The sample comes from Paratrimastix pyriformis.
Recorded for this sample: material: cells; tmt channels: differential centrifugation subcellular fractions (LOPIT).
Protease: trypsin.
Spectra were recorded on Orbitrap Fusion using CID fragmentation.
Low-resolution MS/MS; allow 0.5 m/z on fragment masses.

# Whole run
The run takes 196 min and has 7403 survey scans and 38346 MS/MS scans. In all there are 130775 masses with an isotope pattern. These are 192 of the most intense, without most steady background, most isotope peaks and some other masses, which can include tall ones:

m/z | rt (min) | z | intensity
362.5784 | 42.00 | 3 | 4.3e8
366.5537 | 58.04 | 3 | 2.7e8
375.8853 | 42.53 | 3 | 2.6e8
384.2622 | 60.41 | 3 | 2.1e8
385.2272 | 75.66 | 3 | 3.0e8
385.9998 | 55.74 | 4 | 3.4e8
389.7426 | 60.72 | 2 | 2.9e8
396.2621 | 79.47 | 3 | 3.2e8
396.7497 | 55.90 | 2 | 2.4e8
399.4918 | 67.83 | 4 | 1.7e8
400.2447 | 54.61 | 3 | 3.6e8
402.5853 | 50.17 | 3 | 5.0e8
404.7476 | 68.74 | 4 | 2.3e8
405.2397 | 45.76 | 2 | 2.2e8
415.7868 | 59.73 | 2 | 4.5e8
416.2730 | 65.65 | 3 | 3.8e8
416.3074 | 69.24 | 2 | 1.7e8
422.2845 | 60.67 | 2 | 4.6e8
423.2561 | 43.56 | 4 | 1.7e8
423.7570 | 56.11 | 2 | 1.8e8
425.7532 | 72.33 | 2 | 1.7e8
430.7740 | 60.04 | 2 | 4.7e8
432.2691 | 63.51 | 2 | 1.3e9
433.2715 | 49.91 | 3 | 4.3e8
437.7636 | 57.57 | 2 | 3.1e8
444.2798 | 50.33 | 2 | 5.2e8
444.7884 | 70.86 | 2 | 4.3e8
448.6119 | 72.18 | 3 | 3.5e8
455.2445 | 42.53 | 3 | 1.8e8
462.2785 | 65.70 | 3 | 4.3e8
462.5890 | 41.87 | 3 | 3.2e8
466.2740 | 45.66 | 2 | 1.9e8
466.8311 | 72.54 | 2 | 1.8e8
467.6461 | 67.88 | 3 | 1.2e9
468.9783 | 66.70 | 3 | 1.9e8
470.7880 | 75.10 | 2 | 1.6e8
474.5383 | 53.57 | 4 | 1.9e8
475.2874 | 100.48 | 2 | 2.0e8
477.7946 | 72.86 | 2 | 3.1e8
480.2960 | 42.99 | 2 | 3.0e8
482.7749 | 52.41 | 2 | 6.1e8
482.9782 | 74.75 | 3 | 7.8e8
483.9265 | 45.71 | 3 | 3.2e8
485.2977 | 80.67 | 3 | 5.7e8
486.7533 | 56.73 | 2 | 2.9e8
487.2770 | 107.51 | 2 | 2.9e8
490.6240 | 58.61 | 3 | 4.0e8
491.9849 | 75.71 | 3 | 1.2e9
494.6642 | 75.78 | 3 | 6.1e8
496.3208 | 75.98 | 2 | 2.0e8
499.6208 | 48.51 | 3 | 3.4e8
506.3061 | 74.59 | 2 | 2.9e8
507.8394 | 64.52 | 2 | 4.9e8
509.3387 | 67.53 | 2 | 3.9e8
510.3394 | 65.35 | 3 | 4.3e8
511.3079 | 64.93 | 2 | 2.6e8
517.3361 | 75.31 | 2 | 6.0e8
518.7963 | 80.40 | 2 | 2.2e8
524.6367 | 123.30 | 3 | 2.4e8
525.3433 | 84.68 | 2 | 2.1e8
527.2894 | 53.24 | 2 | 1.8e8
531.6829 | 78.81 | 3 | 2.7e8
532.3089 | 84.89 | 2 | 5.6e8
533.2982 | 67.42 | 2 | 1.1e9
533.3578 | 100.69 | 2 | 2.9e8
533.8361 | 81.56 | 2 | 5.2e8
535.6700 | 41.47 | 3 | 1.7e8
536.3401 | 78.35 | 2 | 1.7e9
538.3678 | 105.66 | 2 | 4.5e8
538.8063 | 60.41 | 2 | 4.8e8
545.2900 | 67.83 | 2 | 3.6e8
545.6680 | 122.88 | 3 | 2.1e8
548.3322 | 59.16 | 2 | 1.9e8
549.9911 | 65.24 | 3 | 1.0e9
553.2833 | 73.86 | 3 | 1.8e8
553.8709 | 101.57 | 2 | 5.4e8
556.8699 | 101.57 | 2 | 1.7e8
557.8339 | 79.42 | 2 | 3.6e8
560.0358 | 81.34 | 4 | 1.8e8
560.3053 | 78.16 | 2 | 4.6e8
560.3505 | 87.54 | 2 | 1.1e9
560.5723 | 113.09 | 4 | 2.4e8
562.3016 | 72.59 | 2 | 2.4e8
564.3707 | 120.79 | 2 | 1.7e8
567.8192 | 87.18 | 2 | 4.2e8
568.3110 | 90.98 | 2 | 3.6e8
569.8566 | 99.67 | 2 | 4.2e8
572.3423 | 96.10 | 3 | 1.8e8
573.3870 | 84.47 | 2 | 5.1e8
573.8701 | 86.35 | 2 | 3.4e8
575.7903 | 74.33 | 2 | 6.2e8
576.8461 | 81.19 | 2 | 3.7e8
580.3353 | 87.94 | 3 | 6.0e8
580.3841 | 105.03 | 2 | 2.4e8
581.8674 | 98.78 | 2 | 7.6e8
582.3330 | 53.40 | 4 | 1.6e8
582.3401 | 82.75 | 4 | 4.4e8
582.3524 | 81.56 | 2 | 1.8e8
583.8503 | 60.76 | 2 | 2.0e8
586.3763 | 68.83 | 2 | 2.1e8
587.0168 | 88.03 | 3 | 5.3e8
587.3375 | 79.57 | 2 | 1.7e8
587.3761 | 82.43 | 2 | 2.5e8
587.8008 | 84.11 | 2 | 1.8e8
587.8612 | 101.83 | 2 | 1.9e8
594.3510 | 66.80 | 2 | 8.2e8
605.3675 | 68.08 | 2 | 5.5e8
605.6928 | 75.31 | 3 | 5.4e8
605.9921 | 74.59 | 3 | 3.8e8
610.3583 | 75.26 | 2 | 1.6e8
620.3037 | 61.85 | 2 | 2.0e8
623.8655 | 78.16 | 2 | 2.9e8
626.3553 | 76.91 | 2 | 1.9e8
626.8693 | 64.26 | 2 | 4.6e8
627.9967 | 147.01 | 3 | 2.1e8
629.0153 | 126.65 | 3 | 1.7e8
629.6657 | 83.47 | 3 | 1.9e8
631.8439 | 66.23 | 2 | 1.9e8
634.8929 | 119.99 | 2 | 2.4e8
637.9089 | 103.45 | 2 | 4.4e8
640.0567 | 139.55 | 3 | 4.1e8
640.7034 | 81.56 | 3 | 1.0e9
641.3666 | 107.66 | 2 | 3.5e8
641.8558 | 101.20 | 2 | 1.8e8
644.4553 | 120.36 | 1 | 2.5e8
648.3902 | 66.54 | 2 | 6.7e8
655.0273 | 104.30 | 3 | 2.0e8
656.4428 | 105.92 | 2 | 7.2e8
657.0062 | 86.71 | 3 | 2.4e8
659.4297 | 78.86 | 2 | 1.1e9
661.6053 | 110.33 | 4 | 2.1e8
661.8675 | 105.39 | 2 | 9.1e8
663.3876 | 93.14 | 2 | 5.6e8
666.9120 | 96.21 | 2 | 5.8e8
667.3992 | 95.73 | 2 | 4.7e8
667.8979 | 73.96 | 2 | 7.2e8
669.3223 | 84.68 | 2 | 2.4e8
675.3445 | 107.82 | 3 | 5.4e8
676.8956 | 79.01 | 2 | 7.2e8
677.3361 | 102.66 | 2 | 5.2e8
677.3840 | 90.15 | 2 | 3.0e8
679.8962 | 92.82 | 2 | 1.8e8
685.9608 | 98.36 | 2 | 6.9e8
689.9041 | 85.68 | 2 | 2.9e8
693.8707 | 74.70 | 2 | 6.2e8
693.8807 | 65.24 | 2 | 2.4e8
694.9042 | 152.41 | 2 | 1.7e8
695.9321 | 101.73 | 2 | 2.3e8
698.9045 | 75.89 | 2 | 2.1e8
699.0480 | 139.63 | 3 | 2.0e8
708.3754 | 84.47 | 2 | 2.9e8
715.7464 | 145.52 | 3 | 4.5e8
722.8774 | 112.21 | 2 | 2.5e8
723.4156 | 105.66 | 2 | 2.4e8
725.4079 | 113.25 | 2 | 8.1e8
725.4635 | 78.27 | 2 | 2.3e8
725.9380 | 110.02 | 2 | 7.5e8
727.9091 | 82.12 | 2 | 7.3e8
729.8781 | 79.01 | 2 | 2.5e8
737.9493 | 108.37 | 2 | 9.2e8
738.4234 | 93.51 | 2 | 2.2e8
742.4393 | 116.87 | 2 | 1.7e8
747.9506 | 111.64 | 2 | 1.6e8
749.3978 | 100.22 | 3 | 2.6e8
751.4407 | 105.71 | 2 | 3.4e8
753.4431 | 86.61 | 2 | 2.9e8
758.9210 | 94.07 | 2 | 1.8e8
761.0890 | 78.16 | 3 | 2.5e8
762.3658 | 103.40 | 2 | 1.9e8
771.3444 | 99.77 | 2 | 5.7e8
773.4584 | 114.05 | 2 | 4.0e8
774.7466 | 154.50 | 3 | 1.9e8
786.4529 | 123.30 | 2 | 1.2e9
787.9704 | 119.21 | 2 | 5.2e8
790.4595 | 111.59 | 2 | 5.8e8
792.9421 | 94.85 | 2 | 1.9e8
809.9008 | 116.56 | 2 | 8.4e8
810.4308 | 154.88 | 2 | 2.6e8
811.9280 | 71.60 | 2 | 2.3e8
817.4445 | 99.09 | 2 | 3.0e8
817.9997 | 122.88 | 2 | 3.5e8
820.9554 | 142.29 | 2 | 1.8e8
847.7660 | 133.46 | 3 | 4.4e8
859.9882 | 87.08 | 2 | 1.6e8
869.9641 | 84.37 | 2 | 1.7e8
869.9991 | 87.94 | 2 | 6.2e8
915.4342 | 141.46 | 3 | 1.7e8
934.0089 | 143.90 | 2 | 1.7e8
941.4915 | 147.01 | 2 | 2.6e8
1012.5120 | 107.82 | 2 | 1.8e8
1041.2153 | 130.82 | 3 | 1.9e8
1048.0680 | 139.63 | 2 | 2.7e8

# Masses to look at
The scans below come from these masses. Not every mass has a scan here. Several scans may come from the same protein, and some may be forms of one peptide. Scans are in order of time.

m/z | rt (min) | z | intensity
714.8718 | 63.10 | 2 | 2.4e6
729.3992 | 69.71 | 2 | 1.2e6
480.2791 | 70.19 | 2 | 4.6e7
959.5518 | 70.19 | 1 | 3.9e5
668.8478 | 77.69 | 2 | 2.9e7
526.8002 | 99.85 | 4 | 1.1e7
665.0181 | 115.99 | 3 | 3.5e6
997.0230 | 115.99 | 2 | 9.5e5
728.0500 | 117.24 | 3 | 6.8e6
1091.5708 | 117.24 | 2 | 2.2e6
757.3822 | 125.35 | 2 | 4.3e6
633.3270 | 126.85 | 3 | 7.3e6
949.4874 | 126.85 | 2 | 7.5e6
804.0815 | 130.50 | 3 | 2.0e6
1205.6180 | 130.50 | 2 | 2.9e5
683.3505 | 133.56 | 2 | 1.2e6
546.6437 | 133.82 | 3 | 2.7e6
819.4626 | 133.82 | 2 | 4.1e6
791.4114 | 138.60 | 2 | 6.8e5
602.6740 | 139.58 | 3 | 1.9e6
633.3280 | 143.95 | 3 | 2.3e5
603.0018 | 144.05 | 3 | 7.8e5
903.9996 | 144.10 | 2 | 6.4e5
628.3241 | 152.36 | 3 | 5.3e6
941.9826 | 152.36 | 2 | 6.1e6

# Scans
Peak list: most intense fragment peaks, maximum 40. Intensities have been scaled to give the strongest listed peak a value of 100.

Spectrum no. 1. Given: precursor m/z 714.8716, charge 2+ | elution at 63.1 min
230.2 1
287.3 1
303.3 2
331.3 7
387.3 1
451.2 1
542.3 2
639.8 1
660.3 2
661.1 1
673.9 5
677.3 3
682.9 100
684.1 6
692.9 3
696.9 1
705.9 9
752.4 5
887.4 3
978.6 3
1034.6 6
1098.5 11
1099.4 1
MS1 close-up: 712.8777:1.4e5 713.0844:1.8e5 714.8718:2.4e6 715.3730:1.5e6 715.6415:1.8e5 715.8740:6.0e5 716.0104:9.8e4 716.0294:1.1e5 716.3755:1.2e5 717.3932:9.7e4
Peptide call: (+229.16)-TPNPIPQ(+0.98)M(+15.99)ER
Conf.: confident
Ion assignments: 303.3 a1; 331.3 b1; 451.2 y3; 542.3 b3; 660.3 y5-NH3; 677.3 y5; 705.9 precursor-H2O++; 752.4 b5; 887.4 y7; 978.6 b7; 1098.5 y9; 1099.4 y9 13C

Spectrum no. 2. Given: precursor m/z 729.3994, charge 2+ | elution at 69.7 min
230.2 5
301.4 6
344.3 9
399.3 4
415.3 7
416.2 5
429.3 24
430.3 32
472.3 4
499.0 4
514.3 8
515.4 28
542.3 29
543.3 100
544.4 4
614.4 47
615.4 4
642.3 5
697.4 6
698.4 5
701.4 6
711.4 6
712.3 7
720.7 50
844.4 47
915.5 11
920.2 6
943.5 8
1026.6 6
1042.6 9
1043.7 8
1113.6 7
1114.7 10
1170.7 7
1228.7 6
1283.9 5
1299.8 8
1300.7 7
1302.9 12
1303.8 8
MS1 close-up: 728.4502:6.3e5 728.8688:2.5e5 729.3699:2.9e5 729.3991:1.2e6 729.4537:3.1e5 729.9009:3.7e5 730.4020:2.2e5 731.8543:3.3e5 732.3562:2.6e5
Peptide call: (+229.16)-NAQGEDVVAGIR
Conf.: confident
Ion assignments: 344.3 b1; 399.3 y4-NH3; 415.3 b2; 515.4 y5 or a3; 543.3 b3; 544.4 b3 13C; 614.4 y6; 615.4 y6 13C; 701.4 a5; 712.3 b5-NH3; 720.7 precursor-H2O++; 844.4 b6; 915.5 y9; 943.5 b7; 1026.6 y10-NH3; 1042.6 b8; 1113.6 b9; 1114.7 y11; 1170.7 b10; 1283.9 b11

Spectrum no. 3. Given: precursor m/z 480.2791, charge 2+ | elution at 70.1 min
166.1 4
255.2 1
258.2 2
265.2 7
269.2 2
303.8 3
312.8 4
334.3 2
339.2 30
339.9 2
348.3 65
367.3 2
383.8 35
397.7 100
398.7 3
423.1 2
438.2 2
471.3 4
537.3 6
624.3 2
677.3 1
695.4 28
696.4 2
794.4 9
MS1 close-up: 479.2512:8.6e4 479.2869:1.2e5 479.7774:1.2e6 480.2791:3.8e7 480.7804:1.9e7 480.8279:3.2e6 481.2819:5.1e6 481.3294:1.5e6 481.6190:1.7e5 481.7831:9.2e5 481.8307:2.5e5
Peptide call: (+229.16)-HAVSAVF
Conf.: confident
Ion assignments: 166.1 y1; 265.2 y2; 312.8 b4++; 339.2 a1; 348.3 b5++; 397.7 b6++; 438.2 b2; 471.3 precursor-H2O++; 537.3 b3; 624.3 b4; 695.4 b5; 696.4 b5 13C; 794.4 b6

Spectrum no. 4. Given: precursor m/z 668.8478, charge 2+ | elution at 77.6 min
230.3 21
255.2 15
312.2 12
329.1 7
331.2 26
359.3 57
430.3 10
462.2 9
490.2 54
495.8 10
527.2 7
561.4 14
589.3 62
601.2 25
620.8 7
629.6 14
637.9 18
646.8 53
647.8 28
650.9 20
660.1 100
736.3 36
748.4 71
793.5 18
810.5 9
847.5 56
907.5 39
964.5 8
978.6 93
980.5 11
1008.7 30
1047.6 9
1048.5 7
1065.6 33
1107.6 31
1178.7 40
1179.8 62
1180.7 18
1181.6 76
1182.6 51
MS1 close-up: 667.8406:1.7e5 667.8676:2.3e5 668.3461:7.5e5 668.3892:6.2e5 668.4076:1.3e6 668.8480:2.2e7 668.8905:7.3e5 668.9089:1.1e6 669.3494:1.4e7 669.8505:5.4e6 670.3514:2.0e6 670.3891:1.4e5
Peptide call: (+229.16)-EMVFGNTGPR
Conf.: confident
Ion assignments: 255.2 y2-NH3; 312.2 y3-NH3; 329.1 y3; 331.2 a1; 359.3 b1; 430.3 y4; 462.2 a2; 490.2 b2; 527.2 y5-NH3; 561.4 a3; 589.3 b3; 660.1 precursor-H2O++; 736.3 b4; 748.4 y7; 793.5 b5; 847.5 y8; 907.5 b6; 978.6 y9; 1008.7 b7; 1047.6 b8-H2O; 1065.6 b8

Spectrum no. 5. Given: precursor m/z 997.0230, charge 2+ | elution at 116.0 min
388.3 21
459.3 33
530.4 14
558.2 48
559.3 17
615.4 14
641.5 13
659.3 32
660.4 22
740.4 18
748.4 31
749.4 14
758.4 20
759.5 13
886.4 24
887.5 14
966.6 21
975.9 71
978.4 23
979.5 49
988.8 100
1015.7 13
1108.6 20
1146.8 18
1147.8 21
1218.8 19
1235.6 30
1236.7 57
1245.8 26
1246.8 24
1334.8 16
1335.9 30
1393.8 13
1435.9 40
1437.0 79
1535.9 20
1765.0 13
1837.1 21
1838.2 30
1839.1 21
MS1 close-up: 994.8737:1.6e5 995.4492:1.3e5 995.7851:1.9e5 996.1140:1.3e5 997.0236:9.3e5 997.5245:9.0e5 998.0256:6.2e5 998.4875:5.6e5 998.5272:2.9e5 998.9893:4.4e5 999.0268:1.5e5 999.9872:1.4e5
Relative to scan 4, this peptide measures about 656.35 Da heavier. Shared peaks include scan 4's y7 and y9. Shifted by that mass: that scan's b1 to 1015.7 (b8 here), b2 to 1146.8 (b9 here), b3 to 1245.8 (b10 here).
Peptide call: (+229.16)-GTAVTVQEMVFGNTGPR
Conf.: confident
Ion assignments: 388.3 b2; 459.3 b3; 530.4 a4; 558.2 b4; 559.3 b4 13C; 641.5 b5-H2O; 659.3 b5; 740.4 b6-H2O; 748.4 y7; 749.4 y7 13C; 758.4 b6; 759.5 b6 13C; 886.4 b7; 887.5 b7 13C; 978.4 y9; 988.8 precursor-NH3++; 1015.7 b8; 1146.8 b9; 1235.6 y11; 1245.8 b10; 1246.8 b10 13C; 1334.8 y12; 1435.9 y13; 1535.9 a13

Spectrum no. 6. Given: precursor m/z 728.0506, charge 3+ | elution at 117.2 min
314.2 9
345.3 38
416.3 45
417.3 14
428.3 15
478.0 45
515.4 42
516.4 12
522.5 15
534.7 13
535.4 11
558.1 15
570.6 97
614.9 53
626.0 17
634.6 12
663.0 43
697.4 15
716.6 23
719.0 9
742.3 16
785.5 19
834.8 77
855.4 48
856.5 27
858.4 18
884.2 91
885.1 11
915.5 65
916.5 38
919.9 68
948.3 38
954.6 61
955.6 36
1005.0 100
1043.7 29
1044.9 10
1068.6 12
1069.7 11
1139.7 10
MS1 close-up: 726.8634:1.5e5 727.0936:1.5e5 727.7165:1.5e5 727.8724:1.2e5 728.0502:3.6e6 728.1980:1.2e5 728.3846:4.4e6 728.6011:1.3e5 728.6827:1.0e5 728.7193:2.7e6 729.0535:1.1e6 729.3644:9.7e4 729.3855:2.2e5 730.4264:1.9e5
Relative to scan 2, this peptide measures about 724.35 Da heavier. Shared peaks include scan 2's y9. Shifted by that mass: scan 2's b1 to 1068.6 (b7 here), b2 to 1139.7 (b8 here).
Peptide call: (+229.16)-YGEYLVNAQGEDVVAGIR
Conf.: confident
Ion assignments: 345.3 y3; 416.3 y4; 417.3 y4 13C; 428.3 b5++; 515.4 y5; 516.4 y5 13C; 522.5 y10++; 558.1 y11++; 614.9 y12++; 634.6 b9++; 663.0 b10++; 742.3 b4; 834.8 b13++; 855.4 b5; 856.5 b5 13C; 858.4 y8; 884.2 b14++; 915.5 y9; 916.5 y9 13C; 919.9 b15++; 948.3 b16++; 954.6 b6; 955.6 b6 13C; 1005.0 b17++; 1043.7 y10; 1068.6 b7; 1139.7 b8

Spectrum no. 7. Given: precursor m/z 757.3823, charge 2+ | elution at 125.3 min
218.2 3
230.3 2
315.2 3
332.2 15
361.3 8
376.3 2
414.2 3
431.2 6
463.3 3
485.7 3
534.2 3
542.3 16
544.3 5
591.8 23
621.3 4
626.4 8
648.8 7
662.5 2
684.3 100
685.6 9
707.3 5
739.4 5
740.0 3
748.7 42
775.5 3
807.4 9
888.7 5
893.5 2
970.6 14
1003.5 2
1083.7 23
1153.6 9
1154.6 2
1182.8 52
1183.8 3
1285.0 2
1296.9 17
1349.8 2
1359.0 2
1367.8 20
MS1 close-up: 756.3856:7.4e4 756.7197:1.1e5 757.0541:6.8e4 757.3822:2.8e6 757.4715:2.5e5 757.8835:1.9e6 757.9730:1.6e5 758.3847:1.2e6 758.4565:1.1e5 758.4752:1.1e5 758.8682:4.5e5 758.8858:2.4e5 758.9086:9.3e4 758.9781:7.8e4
Peptide call: (+229.16)-MPYGEYLVNAQ
Conf.: confident
Ion assignments: 218.2 y2; 315.2 y3-NH3; 332.2 y3; 361.3 b1; 414.2 y4-NH3; 431.2 y4; 544.3 y5; 621.3 b3; 707.3 y6; 748.7 precursor-H2O++; 807.4 b5; 893.5 y8; 970.6 b6; 1083.7 b7; 1153.6 y10; 1182.8 b8; 1183.8 b8 13C; 1296.9 b9; 1349.8 b10-H2O; 1367.8 b10

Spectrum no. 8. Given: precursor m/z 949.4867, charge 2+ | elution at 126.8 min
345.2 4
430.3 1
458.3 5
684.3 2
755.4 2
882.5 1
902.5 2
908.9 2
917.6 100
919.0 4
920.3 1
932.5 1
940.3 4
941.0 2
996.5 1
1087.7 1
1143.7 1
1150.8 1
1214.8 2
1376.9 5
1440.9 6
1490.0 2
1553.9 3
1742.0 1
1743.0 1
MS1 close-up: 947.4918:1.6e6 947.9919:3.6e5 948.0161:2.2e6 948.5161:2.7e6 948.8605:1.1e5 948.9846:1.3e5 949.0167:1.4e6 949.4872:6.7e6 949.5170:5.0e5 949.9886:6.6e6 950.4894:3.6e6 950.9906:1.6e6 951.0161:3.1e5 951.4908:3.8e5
Peptide call: (+229.16)-DLPEAFGQLM(+15.99)NVYR
Conf.: probable
Ion assignments: 345.2 b1; 458.3 b2; 684.3 b4; 902.5 b6; 940.3 precursor-H2O++; 1087.7 b8; 1440.9 y12; 1553.9 y13

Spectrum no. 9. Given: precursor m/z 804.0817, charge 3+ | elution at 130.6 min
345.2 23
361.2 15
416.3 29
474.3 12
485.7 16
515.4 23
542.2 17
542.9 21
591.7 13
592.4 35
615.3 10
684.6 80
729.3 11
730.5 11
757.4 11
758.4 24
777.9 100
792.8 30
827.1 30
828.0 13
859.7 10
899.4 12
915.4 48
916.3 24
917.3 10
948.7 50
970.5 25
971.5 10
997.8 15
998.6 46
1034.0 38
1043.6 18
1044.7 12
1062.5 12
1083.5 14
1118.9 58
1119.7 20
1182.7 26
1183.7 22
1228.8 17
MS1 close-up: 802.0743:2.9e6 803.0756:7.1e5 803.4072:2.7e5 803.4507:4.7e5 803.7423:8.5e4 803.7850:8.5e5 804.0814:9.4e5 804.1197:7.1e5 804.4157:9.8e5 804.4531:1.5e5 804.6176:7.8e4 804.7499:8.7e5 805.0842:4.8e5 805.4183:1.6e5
Compared with scan 6, this peptide measures about 228.09 Da heavier. The peaks in common include that scan's y3, y4, y5, y9, y10 and y12++. Moved by the same mass, divided by the ion's charge: that scan's b4 to 970.5 (b6 here), b5 to 1083.5 (b7 here), b6 to 1182.7 (b8 here), b13++ to 948.7 (b15++ here), b16++ to 1062.5 (b18++ here).
Peptide call: (+229.16)-MPYGEYLVNAQGEDVVAGIR
Conf.: confident
Ion assignments: 345.2 y3; 361.2 b1; 416.3 y4; 485.7 b6++; 515.4 y5; 615.3 y12++; 684.6 b10++; 729.3 y7; 899.4 b14++; 915.4 y9; 916.3 y9 13C; 948.7 b15++; 970.5 b6; 971.5 b6 13C; 1043.6 y10; 1044.7 y10 13C; 1062.5 b18++; 1083.5 b7; 1118.9 b19++; 1182.7 b8; 1183.7 b8 13C

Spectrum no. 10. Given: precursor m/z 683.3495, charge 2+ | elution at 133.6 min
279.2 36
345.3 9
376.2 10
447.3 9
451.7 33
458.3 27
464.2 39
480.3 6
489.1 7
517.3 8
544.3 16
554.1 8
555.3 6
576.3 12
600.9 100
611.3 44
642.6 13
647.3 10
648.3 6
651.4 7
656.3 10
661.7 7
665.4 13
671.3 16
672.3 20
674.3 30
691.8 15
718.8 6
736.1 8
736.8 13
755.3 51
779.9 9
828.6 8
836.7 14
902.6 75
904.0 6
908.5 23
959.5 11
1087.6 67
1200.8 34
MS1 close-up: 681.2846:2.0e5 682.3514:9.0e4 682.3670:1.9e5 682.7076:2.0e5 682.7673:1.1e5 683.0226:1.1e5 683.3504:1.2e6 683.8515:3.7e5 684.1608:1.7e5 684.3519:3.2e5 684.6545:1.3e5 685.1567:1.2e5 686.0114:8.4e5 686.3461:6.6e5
Relative to scan 8, this peptide measures about 532.27 Da lighter. Recurring here: that scan's b1, b2, b6 and b8. Shifted by that mass: scan 8's y12 to 908.5 (y8 here).
Peptide call: (+229.16)-DLPEAFGQLM(+15.99)
Conf.: confident
Ion assignments: 279.2 y2; 345.3 b1; 447.3 y4-NH3; 458.3 b2; 464.2 y4; 611.3 y5; 656.3 a4; 674.3 precursor-H2O++; 755.3 b5; 902.6 b6; 908.5 y8; 959.5 b7; 1087.6 b8; 1200.8 b9

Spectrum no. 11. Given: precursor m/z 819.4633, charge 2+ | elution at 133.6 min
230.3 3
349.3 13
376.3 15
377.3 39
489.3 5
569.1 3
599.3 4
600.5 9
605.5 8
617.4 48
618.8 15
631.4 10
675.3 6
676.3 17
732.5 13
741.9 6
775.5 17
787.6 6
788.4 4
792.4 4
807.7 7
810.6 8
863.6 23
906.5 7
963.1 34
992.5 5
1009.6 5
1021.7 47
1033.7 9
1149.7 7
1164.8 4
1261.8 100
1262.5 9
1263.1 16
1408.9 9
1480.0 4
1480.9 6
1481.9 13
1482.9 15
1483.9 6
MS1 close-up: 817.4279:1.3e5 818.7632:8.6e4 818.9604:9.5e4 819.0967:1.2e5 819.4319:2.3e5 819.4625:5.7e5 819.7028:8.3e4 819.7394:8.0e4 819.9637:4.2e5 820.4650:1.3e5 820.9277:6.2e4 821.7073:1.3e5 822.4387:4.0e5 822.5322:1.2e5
Peptide call: (+229.16)-FPMAVMDQLK(+229.16)
Conf.: confident
Ion assignments: 349.3 a1; 376.3 y1; 377.3 b1; 489.3 y2; 599.3 y3-H2O; 600.5 y3-NH3; 605.5 b3; 617.4 y3; 631.4 y9++; 676.3 b4; 732.5 y4; 775.5 b5; 810.6 precursor-H2O++; 863.6 y5; 906.5 b6; 1021.7 b7; 1033.7 y7; 1149.7 b8; 1164.8 y8; 1261.8 y9; 1262.5 b9

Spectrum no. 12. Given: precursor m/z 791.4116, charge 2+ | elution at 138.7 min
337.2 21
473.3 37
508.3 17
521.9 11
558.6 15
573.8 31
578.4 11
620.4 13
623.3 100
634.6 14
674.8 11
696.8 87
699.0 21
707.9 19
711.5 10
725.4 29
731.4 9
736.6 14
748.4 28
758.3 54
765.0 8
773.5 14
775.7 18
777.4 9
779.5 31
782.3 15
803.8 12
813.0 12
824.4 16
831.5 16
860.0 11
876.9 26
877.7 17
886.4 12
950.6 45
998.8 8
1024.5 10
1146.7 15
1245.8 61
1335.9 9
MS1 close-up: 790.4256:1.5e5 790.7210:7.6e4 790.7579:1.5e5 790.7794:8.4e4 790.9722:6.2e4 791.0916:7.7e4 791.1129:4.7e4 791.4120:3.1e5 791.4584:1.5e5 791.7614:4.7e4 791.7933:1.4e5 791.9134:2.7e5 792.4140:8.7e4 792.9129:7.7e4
Compared with scan 5, the neutral mass is about 411.22 Da lighter. The peaks in common include that scan's b4, b6, b7, b9 and b10. Shifted by that mass: scan 5's y7 to 337.2 (y3 here), y11 to 824.4 (y7 here), y13 to 1024.5 (y9 here).
Peptide call: (+229.16)-GTAVTVQEMVFGN
Conf.: probable
Ion assignments: 337.2 y3; 558.6 b4; 758.3 b6; 782.3 precursor-H2O++; 824.4 y7; 886.4 b7; 1024.5 y9; 1146.7 b9; 1245.8 b10

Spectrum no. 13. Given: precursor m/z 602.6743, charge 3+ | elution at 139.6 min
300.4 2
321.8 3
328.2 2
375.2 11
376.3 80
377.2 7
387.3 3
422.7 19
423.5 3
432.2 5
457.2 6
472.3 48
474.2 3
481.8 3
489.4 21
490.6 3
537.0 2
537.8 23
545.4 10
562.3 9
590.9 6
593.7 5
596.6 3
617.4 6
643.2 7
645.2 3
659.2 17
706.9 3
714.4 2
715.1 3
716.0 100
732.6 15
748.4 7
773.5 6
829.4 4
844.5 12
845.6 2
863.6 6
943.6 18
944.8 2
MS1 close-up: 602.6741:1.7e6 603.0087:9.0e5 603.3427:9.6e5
Relative to scan 11, the neutral mass is about 168.09 Da heavier. Shared peaks include scan 11's y1, y2, y3, y4 and y5. Shifted by that mass: that scan's b1 to 545.4 (b3 here), b3 to 773.5 (b5 here), b4 to 844.5 (b6 here), b5 to 943.6 (b7 here).
Peptide call: (+229.16)-APFPMAVMDQLK(+229.16)
Conf.: confident
Ion assignments: 376.3 y1; 377.2 y1 13C; 422.7 b6++; 472.3 b7++; 481.8 y6++; 489.4 y2; 490.6 y2 13C; 537.8 b8++; 545.4 b3; 617.4 y3; 659.2 b10++; 706.9 b11-H2O++; 716.0 b11++; 732.6 y4; 773.5 b5; 844.5 b6; 863.6 y5; 943.6 b7; 944.8 b7 13C

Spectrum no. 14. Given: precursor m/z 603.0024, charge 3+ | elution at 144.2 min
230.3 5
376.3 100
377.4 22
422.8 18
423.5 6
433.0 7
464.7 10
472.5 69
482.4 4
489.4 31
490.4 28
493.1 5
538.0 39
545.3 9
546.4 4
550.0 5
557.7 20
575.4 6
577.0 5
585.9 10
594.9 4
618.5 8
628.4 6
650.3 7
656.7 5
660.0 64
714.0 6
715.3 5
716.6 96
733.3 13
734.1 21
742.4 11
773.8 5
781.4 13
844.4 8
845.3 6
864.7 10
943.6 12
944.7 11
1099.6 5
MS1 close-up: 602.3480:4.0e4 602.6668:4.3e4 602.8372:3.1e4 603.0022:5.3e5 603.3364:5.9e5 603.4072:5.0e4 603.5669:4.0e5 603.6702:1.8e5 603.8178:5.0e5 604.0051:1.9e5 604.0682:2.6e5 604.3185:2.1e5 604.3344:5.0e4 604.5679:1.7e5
Against scan 13, the neutral mass is about 0.98 Da heavier. Recurring here: scan 13's b3, b6, b6++, b7, b7++, b8++, y1 and y2.
Peptide call: (+229.16)-APFPMAVMDQ(+0.98)LK(+229.16)
Conf.: confident
Ion assignments: 376.3 y1; 377.4 y1 13C; 422.8 b6++; 433.0 y5++; 472.5 b7++; 482.4 y6++; 489.4 y2; 538.0 b8++; 545.3 b3; 546.4 b3 13C; 618.5 y3; 660.0 b10++; 716.6 b11++; 733.3 y4; 844.4 b6; 864.7 y5; 943.6 b7

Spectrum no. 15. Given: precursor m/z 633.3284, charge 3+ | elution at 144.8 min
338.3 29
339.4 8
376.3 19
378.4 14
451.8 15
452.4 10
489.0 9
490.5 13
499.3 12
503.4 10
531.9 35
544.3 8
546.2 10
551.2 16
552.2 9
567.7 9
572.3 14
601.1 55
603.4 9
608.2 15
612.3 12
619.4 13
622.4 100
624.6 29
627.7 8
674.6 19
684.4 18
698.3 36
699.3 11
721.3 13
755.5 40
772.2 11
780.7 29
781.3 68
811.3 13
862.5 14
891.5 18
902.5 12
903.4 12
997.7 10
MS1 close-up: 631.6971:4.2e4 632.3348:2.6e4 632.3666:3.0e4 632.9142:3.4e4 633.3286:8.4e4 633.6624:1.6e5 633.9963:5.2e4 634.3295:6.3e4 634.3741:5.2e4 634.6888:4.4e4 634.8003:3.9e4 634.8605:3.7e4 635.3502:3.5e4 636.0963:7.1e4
Relative to scan 10, the neutral mass is about 532.28 Da heavier. Recurring here: scan 10's b5 and b6. Moved by the same mass: scan 10's y2 to 811.3 (y6 here).
Peptide call: (+229.16)-DLPEAFGQLM(+15.99)NVYR
Conf.: confident
Ion assignments: 338.3 y2; 544.3 b8++; 551.2 y4; 572.3 y9++; 601.1 b9++; 608.2 y10++; 627.7 precursor-H2O+++; 674.6 b10++; 684.4 b4; 698.3 y5; 699.3 y5 13C; 721.3 y12++; 755.5 b5; 781.3 b12++; 811.3 y6; 862.5 b13++; 902.5 b6

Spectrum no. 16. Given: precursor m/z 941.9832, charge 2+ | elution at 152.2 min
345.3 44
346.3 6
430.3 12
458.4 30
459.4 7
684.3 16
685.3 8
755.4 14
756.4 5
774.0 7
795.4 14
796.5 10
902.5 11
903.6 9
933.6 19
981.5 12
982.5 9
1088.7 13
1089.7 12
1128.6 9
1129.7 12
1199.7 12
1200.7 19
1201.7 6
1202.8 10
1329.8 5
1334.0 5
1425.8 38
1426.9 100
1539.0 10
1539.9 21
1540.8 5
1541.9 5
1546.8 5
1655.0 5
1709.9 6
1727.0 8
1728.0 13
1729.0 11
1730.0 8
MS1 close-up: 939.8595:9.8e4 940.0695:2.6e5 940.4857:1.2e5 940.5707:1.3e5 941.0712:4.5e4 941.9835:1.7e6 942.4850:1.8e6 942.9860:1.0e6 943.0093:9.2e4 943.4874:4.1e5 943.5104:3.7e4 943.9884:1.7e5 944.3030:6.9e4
Relative to scan 8, this peptide measures about 15.01 Da lighter. The peaks in common include that scan's b1, b2, b4 and b6. Shifted by that mass: scan 8's y12 to 1425.8, y13 to 1539.0.
Peptide call: (+229.16)-DLPEAFGQ(+0.98)LMNVYR
Conf.: probable
Ion assignments: 345.3 b1; 430.3 a2; 458.4 b2; 459.4 b2 13C; 684.3 b4; 685.3 b4 13C; 755.4 b5; 756.4 b5 13C; 795.4 y6; 902.5 b6; 981.5 y8; 982.5 y8 13C; 1088.7 b8; 1128.6 y9; 1199.7 y10; 1425.8 y12; 1539.0 y13

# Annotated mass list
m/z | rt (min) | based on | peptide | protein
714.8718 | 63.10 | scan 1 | (+229.16)-TPNPIPQ(+0.98)M(+15.99)ER | PPDK
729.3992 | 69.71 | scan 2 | (+229.16)-NAQGEDVVAGIR | PPDK
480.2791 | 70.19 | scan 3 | (+229.16)-HAVSAVF | PPDK
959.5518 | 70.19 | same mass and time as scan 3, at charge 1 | (+229.16)-HAVSAVF | PPDK
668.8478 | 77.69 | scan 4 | (+229.16)-EMVFGNTGPR | PPDK
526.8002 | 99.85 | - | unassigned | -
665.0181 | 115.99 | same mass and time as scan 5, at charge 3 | (+229.16)-GTAVTVQEMVFGNTGPR | PPDK
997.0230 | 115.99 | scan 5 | (+229.16)-GTAVTVQEMVFGNTGPR | PPDK
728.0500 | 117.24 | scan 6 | (+229.16)-YGEYLVNAQGEDVVAGIR | PPDK
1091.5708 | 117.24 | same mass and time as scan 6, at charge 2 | (+229.16)-YGEYLVNAQGEDVVAGIR | PPDK
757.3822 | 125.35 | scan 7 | (+229.16)-MPYGEYLVNAQ | PPDK
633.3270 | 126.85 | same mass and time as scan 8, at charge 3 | (+229.16)-DLPEAFGQLM(+15.99)NVYR | PPDK
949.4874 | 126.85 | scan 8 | (+229.16)-DLPEAFGQLM(+15.99)NVYR | PPDK
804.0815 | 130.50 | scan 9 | (+229.16)-MPYGEYLVNAQGEDVVAGIR | PPDK
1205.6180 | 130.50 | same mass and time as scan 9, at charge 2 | (+229.16)-MPYGEYLVNAQGEDVVAGIR | PPDK
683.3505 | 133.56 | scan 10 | (+229.16)-DLPEAFGQLM(+15.99) | PPDK
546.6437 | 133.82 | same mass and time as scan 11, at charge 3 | (+229.16)-FPMAVMDQLK(+229.16) | PPDK
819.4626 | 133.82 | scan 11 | (+229.16)-FPMAVMDQLK(+229.16) | PPDK
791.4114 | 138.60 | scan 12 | (+229.16)-GTAVTVQEMVFGN | PPDK
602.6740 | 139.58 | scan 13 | (+229.16)-APFPMAVMDQLK(+229.16) | PPDK
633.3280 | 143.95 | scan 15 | (+229.16)-DLPEAFGQLM(+15.99)NVYR | PPDK
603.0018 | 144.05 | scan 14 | (+229.16)-APFPMAVMDQ(+0.98)LK(+229.16) | PPDK
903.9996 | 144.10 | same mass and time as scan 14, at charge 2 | (+229.16)-APFPMAVMDQ(+0.98)LK(+229.16) | PPDK
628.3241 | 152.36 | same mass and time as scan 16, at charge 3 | (+229.16)-DLPEAFGQ(+0.98)LMNVYR | PPDK
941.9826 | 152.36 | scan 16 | (+229.16)-DLPEAFGQ(+0.98)LMNVYR | PPDK

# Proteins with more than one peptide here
- Scans 1, 2, 3, 4, 5, 6, 7, 8, 9, 10, 11, 12, 13, 14, 15 and 16: 13 peptides of Pyruvate, phosphate dikinase (PPDK, A0SNX6). These scans cover residues 188-206, 228-244 and 261-304 of its 878 residues.